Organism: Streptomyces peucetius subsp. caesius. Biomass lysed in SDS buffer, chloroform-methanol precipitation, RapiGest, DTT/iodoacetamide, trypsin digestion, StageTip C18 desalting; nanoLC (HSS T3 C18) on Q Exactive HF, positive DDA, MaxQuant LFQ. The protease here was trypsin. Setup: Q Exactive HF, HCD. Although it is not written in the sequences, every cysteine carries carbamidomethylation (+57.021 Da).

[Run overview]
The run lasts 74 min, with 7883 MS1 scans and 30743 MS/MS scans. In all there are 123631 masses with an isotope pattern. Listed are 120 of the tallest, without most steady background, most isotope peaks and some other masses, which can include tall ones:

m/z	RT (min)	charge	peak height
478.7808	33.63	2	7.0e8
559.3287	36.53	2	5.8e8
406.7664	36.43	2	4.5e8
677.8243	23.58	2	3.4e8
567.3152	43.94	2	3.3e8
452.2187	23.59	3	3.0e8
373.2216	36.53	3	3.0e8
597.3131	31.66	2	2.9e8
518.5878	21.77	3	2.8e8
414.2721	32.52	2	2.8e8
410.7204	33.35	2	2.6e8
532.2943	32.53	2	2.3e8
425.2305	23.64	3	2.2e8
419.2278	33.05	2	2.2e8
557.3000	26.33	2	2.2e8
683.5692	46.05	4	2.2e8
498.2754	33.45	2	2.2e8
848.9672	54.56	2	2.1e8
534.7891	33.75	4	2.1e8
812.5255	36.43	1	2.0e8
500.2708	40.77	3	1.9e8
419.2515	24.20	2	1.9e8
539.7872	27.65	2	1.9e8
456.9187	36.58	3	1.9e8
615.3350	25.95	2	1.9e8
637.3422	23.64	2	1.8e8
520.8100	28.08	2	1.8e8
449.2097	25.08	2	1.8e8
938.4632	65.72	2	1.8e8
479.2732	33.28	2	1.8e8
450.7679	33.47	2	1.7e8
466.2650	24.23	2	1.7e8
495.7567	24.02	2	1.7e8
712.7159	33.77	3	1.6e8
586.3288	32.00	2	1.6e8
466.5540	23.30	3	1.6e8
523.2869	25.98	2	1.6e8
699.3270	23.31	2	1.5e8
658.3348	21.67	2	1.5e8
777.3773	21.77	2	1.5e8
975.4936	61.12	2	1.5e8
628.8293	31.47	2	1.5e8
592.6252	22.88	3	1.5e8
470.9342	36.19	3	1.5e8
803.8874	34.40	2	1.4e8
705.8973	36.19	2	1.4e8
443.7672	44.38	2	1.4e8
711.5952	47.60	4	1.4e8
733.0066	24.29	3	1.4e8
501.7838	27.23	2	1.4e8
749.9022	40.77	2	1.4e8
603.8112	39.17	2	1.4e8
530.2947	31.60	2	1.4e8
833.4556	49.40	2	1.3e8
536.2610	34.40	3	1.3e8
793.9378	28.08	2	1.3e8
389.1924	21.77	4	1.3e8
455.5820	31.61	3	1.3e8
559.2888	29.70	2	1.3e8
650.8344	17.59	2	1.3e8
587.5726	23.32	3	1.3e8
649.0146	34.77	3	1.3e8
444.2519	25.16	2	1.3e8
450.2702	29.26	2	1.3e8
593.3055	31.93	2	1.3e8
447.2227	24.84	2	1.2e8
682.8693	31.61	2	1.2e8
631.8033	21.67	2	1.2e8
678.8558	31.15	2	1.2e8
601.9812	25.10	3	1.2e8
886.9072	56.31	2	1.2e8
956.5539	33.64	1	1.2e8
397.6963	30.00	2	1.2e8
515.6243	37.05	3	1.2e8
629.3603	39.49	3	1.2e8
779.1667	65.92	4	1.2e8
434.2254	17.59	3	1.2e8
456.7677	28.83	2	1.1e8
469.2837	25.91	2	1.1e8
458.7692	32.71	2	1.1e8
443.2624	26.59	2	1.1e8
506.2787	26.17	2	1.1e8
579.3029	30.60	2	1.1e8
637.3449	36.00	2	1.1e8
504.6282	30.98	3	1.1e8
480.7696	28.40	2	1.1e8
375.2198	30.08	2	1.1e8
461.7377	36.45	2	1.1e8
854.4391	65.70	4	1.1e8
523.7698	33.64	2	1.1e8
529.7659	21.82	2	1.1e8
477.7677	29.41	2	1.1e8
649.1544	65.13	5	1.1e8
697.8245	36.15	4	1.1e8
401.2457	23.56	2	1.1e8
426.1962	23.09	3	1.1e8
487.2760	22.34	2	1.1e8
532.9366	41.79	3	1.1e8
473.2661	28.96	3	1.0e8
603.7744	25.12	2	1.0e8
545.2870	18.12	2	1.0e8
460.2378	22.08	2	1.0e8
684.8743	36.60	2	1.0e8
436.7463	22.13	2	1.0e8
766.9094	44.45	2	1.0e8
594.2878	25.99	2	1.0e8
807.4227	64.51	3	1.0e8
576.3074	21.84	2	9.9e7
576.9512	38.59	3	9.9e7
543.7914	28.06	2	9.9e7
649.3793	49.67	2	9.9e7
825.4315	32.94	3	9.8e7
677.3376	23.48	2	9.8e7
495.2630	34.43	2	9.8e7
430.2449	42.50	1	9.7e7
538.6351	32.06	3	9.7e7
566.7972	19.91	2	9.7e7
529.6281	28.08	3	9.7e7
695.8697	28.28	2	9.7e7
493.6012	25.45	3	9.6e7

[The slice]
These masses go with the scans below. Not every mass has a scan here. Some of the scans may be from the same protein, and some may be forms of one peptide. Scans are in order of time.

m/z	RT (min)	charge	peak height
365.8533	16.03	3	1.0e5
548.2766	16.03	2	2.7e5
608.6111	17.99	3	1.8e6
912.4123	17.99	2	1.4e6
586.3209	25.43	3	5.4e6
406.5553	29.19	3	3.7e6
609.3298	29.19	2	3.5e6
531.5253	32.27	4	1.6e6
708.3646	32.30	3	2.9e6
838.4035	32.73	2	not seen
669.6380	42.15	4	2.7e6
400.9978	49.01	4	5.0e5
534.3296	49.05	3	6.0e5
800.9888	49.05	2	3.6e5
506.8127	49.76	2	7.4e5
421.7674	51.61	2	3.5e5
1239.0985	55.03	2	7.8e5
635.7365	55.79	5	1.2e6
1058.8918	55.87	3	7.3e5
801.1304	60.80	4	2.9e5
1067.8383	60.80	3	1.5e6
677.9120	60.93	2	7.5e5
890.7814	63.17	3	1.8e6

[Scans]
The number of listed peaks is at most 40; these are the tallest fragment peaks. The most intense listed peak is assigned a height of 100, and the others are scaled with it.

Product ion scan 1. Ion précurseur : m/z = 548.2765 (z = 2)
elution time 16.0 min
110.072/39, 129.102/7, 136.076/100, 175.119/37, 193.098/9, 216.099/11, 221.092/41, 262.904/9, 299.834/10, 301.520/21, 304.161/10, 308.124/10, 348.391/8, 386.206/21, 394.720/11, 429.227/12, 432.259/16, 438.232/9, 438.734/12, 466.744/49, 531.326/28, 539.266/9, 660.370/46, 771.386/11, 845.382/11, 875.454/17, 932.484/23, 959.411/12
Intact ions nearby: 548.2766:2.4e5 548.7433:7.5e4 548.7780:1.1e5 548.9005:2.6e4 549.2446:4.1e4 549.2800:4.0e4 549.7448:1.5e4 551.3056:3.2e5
Call: YGSQEVKER (confidence 99%)
From: Acyl-CoA dehydrogenase family protein (OGH68_34460, A0ABY6IGC8)
Labelled peaks: immonium Y 136.076 | y8^2 466.744 | y5 660.370 | b2 221.092 | y1 175.119 | y4 531.326 | y8 932.484 | y6-NH3^2 386.206 | y7 875.454 | y3 432.259 | y7-H2O^2 429.227 | internal SQ 216.099 | y6^2 394.720 | y2 304.161 | b3 308.124 | y7^2 438.232 | a2 193.098 | prec-H2O^2 539.266

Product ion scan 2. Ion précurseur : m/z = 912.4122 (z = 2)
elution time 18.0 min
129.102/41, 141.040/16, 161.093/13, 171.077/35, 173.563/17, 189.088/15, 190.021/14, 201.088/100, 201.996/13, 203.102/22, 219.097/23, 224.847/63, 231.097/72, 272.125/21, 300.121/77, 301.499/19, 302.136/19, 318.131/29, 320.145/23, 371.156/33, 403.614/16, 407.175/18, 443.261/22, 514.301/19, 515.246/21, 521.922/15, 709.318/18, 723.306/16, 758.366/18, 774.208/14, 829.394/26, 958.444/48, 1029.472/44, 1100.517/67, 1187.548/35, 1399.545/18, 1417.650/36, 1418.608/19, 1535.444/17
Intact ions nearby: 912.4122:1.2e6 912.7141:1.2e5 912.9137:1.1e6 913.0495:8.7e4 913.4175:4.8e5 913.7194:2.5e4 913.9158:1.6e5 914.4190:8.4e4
Call: ADKKADEAEAASTESTEA (confidence 99%)
Labelled peaks: y2-H2O 201.088 | internal STE-H2O 300.121 | internal TE 231.097 | b11 1100.517 | b9 958.444 | b10 1029.472 | b14 1417.650 | b12 1187.548 | internal ST-H2O 171.077 | internal STE 318.131 | b8 829.394 | y2 219.097 | y3 320.145 | internal TE-CO 203.102 | b4 443.261 | internal AEA 272.125 | b10^2 515.246 | y3-H2O 302.136 | b5 514.301 | y4 407.175 | b14^2 709.318 | b7 758.366 | internal ST 189.088 | internal ST-CO 161.093

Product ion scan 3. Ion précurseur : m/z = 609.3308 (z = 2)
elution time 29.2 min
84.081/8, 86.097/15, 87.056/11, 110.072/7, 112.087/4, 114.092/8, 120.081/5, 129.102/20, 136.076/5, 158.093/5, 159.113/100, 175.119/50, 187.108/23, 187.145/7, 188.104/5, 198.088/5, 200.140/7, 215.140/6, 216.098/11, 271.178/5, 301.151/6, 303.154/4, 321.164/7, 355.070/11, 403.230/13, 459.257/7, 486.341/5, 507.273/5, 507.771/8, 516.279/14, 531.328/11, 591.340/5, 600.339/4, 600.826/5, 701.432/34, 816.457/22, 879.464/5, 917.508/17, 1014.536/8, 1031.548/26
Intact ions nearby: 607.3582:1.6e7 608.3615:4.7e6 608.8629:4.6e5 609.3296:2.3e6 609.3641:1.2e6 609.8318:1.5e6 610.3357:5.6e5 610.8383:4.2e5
Call: SVNTDGLKLDR (confidence 99%)
From: Probable M18 family aminopeptidase 2 (apeB, A0ABY6IBN5)
Labelled peaks: a2 159.113 | y1 175.119 | y6 701.432 | y9 1031.548 | b2 187.108 | y7 816.457 | y8 917.508 | immonium L/I 86.097 | y9^2 516.279 | y3 403.230 | y4 531.328 | internal NT 216.098 | immonium N 87.056 | immonium K-NH3 84.081 | y8^2 459.257 | b3 301.151 | y9-H2O^2 507.273 | y1-NH3 158.093 | internal NT-H2O 198.088 | internal NT-CO 188.104 | immonium R-NH3 112.087

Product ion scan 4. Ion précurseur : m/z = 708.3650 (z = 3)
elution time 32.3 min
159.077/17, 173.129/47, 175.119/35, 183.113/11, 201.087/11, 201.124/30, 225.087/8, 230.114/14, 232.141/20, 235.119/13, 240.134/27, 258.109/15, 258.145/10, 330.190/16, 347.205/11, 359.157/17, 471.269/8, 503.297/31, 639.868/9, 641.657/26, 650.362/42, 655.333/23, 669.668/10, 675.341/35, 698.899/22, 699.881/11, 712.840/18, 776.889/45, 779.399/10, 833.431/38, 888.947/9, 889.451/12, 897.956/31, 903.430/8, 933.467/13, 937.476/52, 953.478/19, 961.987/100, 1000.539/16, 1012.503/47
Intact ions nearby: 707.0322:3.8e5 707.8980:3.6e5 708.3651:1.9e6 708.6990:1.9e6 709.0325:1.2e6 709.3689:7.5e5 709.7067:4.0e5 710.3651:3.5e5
Call: VTGAELKDRTDGTEFGVTAR (confidence 99%)
Labelled peaks: y18^2 961.987 | y9 937.476 | y19^2 1012.503 | a2 173.129 | y14^2 776.889 | y6 650.362 | y15^2 833.431 | y19^3 675.341 | y1 175.119 | y5 503.297 | y16^2 897.956 | b2 201.124 | b3-H2O 240.134 | y18^3 641.657 | y12^2 655.333 | y18-NH3^2 953.478 | y13^2 712.840 | internal TGAE 359.157 | internal TG 159.077 | internal GAE 258.109 | internal TGA 230.114 | y17^2 933.467 | y16-NH3^2 889.451 | b2-H2O 183.113 | y3 347.205 | internal AE 201.087 | y7 779.399 | b3 258.145 | b17^2 888.947

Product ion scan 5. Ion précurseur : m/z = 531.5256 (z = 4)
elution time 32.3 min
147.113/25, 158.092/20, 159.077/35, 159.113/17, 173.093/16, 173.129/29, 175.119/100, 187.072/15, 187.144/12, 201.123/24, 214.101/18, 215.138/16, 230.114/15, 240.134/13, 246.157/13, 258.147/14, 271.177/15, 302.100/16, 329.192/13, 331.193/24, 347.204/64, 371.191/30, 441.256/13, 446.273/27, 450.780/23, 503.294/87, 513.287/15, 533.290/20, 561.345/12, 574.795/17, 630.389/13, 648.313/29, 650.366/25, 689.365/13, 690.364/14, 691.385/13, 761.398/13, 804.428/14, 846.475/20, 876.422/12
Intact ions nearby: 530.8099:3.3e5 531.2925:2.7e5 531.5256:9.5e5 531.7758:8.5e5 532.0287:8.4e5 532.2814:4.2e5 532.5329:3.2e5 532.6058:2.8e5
The same neutral mass as scan 4, in a different charge state and at about the same time. Recurring here: that scan's b2, b3, y1, y3, y5 and y6.
Call: VTGAELKDRTDGTEFGVTAR (confidence 90%)
Labelled peaks: y1 175.119 | y5 503.294 | y3 347.204 | internal TG 159.077 | internal GAEL 371.191 | a2 173.129 | y4 446.273 | y6 650.366 | b2 201.123 | y1-NH3 158.092 | internal TA 173.093 | internal TGA 230.114 | b3 258.147 | b3-H2O 240.134 | y7-H2O 761.398 | y2 246.157 | y3-H2O 329.192

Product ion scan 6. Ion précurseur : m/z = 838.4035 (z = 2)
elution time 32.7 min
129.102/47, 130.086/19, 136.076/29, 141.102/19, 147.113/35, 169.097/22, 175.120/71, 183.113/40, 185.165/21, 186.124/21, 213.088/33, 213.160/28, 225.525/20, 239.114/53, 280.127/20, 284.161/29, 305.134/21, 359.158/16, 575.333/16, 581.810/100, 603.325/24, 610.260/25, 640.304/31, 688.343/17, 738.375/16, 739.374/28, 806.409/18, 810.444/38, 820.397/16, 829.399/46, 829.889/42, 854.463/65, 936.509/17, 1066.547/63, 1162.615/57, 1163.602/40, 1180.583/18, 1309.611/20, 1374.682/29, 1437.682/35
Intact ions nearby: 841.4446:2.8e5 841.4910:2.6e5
Call: HTQENPDGWSVLHR (confidence 90%)
From: TetR/AcrR family transcriptional regulator (OGH68_21095, A0ABY6I9N1)
Labelled peaks: y1 175.120 | y7 854.463 | y9 1066.547 | b2 239.114 | prec-H2O^2 829.399 | prec-NH3^2 829.889 | y12 1437.682 | b5 610.260 | y11 1309.611 | y10 1180.583 | internal TQE 359.158

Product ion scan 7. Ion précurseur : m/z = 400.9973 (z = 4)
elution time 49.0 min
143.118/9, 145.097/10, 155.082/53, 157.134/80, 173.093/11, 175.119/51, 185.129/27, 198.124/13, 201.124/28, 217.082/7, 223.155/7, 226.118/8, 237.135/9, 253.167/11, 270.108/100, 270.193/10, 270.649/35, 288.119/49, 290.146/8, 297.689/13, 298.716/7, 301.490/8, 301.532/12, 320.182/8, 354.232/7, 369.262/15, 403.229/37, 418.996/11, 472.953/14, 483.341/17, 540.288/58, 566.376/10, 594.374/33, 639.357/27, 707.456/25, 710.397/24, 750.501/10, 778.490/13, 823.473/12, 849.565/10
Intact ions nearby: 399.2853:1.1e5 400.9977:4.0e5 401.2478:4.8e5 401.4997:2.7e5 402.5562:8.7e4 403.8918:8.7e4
Call: ALLRVPQLAVHLDR (confidence 99%)
From: Probable M18 family aminopeptidase 2 (apeB, A0ABY6IBN5)
Labelled peaks: a2 157.134 | y4 540.288 | y1 175.119 | y3 403.229 | y4^2 270.649 | y5 639.357 | b2 185.129 | y6 710.397 | internal LRV 369.262 | y12^3 472.953 | b7 778.490 | internal PQ-CO 198.124 | y7 823.473 | internal LR 270.193 | a7 750.501 | internal VH 237.135 | internal PQ 226.118 | y5^2 320.182 | y2 290.146

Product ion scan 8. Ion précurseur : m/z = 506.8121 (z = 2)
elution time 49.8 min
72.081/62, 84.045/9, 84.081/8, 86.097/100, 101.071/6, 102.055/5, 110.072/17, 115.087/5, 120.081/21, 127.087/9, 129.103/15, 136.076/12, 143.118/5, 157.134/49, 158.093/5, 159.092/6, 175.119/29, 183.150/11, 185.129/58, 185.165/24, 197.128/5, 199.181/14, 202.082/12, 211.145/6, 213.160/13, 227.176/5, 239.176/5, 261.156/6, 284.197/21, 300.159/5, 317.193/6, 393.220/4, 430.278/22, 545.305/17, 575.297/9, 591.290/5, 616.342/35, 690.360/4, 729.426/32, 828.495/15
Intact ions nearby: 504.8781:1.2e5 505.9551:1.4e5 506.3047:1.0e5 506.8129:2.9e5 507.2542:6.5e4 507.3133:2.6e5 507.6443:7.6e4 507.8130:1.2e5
Call: ALVLADLAAR (confidence 99%)
From: Uncharacterized protein (OGH68_16305, A0ABY6I7H8)
Labelled peaks: immonium L/I 86.097 | immonium V 72.081 | b2 185.129 | a2 157.134 | y6 616.342 | y7 729.426 | y1 175.119 | internal LV-CO 185.165 | y4 430.278 | b3 284.197 | y5 545.305 | y8 828.495 | internal LV 213.160 | y3 317.193 | y1-NH3 158.093 | y6-NH3^2 300.159

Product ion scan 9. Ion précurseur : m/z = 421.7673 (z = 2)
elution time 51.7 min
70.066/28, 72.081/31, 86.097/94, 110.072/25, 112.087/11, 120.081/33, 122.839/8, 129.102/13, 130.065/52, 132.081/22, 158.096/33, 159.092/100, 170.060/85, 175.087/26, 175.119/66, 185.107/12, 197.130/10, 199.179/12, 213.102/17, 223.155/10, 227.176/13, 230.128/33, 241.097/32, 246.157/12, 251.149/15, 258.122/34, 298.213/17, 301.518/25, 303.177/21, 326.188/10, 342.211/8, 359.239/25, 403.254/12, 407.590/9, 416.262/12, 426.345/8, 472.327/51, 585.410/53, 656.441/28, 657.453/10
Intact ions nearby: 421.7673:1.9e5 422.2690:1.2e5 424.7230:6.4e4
Call: WAILIAR (confidence 99%)
From: Acyl-CoA dehydrogenase family protein (OGH68_34460, A0ABY6IGC8)
Labelled peaks: immonium W 159.092 | immonium L/I 86.097 | y1 175.119 | y5 585.410 | y4 472.327 | b2 258.122 | a2 230.128 | y6 656.441 | y3 359.239 | internal AIL 298.213 | internal IL 227.176 | internal IL-CO 199.179 | y2 246.157 | immonium R-NH3 112.087 | y3-NH3 342.211

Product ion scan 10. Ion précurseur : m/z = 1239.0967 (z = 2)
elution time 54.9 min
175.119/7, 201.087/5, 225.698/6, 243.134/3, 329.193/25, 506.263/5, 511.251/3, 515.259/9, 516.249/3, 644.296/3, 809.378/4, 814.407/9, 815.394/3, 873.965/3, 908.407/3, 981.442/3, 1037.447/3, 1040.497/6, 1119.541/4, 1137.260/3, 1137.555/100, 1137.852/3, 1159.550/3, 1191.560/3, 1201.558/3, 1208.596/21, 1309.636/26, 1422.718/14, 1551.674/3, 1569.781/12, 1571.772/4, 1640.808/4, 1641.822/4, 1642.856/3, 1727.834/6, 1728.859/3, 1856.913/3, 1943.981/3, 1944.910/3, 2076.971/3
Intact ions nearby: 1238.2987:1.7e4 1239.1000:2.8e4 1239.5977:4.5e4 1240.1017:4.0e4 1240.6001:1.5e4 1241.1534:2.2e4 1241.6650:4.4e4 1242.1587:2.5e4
Call: no peptide assigned

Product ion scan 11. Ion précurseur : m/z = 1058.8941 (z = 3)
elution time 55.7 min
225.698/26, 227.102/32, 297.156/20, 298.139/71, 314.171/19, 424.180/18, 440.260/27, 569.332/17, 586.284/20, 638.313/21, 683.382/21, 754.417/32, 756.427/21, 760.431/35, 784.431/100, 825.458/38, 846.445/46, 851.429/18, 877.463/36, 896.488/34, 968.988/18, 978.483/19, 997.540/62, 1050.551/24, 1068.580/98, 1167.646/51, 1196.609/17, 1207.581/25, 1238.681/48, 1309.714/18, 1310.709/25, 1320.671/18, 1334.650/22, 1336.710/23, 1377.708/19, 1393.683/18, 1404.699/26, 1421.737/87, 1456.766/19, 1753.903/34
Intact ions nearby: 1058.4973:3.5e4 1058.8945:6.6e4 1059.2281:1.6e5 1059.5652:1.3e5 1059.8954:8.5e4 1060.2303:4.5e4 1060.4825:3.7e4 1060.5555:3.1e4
Call: ARDLINTPPNDLTPEAFAAVATAAGKEHGVK (confidence 99%)
Labelled peaks: b7 784.431 | y11 1068.580 | b13 1421.737 | internal PEA 298.139 | y10 997.540 | y12 1167.646 | y13 1238.681 | y8 825.458 | y18^2 877.463 | y18 1753.903 | y9 896.488 | y7 754.417 | internal PE 227.102 | y4 440.260 | b13-NH3 1404.699 | y14+i 1310.709 | y11-H2O 1050.551 | b6 683.382 | internal PPNDLT 638.313 | y15 1456.766 | b12 1320.671 | b18^2 968.988 | y14 1309.714 | internal PPND 424.180 | b16-NH3^2 851.429 | b5 569.332

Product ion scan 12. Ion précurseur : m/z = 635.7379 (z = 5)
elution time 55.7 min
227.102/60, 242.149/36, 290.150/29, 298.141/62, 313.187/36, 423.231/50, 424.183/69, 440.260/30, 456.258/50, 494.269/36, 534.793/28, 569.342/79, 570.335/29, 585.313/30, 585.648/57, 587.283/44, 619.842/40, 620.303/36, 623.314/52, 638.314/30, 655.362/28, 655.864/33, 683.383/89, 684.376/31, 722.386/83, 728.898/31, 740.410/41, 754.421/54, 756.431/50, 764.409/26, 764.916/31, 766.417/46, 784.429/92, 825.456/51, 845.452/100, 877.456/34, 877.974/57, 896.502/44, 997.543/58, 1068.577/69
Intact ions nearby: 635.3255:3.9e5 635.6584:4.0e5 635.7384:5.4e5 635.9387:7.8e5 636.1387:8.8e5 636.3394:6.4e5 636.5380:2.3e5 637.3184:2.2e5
The same neutral mass as scan 11, in a different charge state and at about the same time. The peaks in common include scan 11's b7, y4, y7, y8, y9, y10, y11 and y18^2.
Call: ARDLINTPPNDLTPEAFAAVATAAGKEHGVK (confidence 99%)
Labelled peaks: b7 784.429 | b6 683.383 | b5 569.342 | internal PPND 424.183 | y11 1068.577 | internal PEA 298.141 | internal PE 227.102 | y10 997.543 | y18^3+i 585.648 | y7 754.421 | y8 825.456 | a7 756.431 | b4 456.258 | y4-NH3 423.231 | b7-H2O 766.417 | internal PEAFAA 587.283 | y9 896.502 | y13^2 619.842 | internal AAV 242.149 | internal AAVA 313.187 | y18^2 877.456 | y14^2+i 655.864 | y15^2 728.898 | y16^2+i 764.916 | internal PPNDLT 638.314 | y18^3 585.313 | y4 440.260 | internal AFA 290.150 | y14^2 655.362 | y11^2 534.793 | y16^2 764.409

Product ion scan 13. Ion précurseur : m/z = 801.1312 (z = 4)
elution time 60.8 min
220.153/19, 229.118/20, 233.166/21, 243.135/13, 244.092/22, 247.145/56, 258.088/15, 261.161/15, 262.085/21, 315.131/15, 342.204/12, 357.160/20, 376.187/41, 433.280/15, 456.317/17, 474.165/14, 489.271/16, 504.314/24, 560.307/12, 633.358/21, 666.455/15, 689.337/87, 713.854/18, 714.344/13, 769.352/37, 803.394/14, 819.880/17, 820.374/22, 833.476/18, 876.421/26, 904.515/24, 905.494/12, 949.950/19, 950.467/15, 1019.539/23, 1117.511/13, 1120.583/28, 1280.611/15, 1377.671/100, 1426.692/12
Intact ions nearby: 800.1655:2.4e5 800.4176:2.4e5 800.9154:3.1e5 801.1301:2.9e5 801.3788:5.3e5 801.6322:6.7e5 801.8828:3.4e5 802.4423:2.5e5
Call: FVELAGDAAENWFLTCPCTDATVEAGTKK (confidence 99%)
Labelled peaks: y13 1377.671 | y13^2 689.337 | b2 247.145 | b3 376.187 | y14^2 769.352 | y11 1120.583 | y16^2 876.421 | y5 504.314 | y9 904.515 | y10 1019.539 | internal EN 244.092 | y6 633.358 | internal TC 262.085 | internal FL-CO 233.166 | internal VE 229.118 | y17^2 949.950 | y8 833.476 | y15^2 819.880 | b4 489.271 | internal FL 261.161 | y12 1280.611 | y4 433.280 | internal AEN 315.131 | b8 803.394 | internal PCTD 474.165 | b7-H2O 714.344 | b11 1117.511 | internal EL 243.135 | b5 560.307 | internal VEL 342.204

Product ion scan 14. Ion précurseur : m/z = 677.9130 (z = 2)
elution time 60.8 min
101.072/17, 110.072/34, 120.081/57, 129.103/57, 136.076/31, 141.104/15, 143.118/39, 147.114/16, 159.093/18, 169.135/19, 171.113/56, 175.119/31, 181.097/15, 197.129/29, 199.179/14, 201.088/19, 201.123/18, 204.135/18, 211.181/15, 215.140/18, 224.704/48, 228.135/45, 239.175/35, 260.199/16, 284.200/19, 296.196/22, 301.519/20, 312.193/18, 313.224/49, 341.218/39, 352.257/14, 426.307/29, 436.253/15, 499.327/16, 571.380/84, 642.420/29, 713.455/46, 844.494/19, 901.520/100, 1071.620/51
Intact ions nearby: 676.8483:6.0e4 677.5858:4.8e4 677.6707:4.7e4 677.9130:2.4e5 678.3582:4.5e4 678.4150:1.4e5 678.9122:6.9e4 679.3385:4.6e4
Call: LGIGLGMAAPTILK (confidence 70%); or IGIGLGMAAPTILK (confidence 30%)
From: Acyl-CoA dehydrogenase family protein (OGH68_34460, A0ABY6IGC8)
Labelled peaks (top candidate): y9 901.520 | y5 571.380 | y1-H2O 129.103 | b2 171.113 | y11 1071.620 | a4 313.224 | y7 713.455 | internal GIG 228.135 | b4 341.218 | a2 143.118 | y6 642.420 | internal TI-H2O 197.129 | b3 284.200 | y8 844.494 | internal TI 215.140 | internal PTI 312.193 | y1 147.114 | y2 260.199

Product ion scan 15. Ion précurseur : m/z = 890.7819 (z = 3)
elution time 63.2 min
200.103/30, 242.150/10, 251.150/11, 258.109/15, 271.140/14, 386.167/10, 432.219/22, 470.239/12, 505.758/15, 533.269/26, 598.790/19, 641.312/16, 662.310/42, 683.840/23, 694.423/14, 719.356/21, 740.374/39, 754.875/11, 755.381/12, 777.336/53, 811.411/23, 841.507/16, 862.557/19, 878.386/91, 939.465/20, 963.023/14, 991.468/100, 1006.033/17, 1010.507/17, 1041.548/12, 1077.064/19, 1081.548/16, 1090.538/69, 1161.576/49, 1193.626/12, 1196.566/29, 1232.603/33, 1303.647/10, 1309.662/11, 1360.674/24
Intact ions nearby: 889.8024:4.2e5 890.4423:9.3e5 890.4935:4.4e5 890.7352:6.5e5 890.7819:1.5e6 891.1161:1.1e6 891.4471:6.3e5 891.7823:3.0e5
Call: LHGADFVAQAADLGAAAVLTDETGAER picked at isotope +1 (confidence 99%)
Labelled peaks: y9 991.468 | y8 878.386 | y10 1090.538 | y7 777.336 | y11 1161.576 | y6 662.310 | b7 740.374 | y12 1232.603 | internal AQ 200.103 | b12 1196.566 | y5 533.269 | y14 1360.674 | b8 811.411 | b14^2 683.840 | y4 432.219 | b15^2 719.356 | b9 939.465 | b12^2 598.790 | b10 1010.507 | b6 641.312 | b11 1081.548 | b10^2 505.758 | internal AAD 258.109 | internal AQA 271.140 | b9^2 470.239 | b16^2+i 755.381 | b13 1309.662 | b2 251.150 | b16^2 754.875 | y13 1303.647 | internal LGA 242.150 | internal QAAD 386.167

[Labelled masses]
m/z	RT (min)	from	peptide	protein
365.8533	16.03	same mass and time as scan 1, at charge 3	YGSQEVKER	Acyl-CoA dehydrogenase family protein (A0ABY6IGC8)
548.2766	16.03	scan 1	YGSQEVKER	Acyl-CoA dehydrogenase family protein (A0ABY6IGC8)
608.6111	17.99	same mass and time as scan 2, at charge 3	ADKKADEAEAASTESTEA	-
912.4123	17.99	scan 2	ADKKADEAEAASTESTEA	-
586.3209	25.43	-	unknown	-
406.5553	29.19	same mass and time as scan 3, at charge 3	SVNTDGLKLDR	apeB
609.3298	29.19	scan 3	SVNTDGLKLDR	apeB
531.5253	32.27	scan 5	VTGAELKDRTDGTEFGVTAR	-
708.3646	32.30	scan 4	VTGAELKDRTDGTEFGVTAR	-
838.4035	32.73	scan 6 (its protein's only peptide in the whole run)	HTQENPDGWSVLHR	TetR/AcrR family transcriptional regulator (A0ABY6I9N1) (rests on one peptide)
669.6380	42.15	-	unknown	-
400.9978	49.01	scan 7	ALLRVPQLAVHLDR	apeB
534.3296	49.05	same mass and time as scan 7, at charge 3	ALLRVPQLAVHLDR	apeB
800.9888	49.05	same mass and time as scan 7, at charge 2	ALLRVPQLAVHLDR	apeB
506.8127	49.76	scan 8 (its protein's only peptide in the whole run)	ALVLADLAAR	Uncharacterized protein (A0ABY6I7H8) (rests on one peptide)
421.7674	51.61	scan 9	WAILIAR	Acyl-CoA dehydrogenase family protein (A0ABY6IGC8)
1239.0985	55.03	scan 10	unknown	-
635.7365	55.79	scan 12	ARDLINTPPNDLTPEAFAAVATAAGKEHGVK	-
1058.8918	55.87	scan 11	ARDLINTPPNDLTPEAFAAVATAAGKEHGVK	-
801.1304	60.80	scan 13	FVELAGDAAENWFLTCPCTDATVEAGTKK	-
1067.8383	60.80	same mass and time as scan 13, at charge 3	FVELAGDAAENWFLTCPCTDATVEAGTKK	-
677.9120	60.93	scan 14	LGIGLGMAAPTILK (I or L uncertain)	Acyl-CoA dehydrogenase family protein (A0ABY6IGC8)
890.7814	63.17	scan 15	LHGADFVAQAADLGAAAVLTDETGAER picked at isotope +1	-

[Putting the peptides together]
- Scans 1, 9 and 14: 3 peptides of Acyl-CoA dehydrogenase family protein (OGH68_34460, A0ABY6IGC8). These scans cover residues 76-98 and 156-162 of its 395 residues.
- Scans 3 and 7: 2 peptides of Probable M18 family aminopeptidase 2 (apeB, A0ABY6IBN5). These scans cover residues 148-172 of its 431 residues.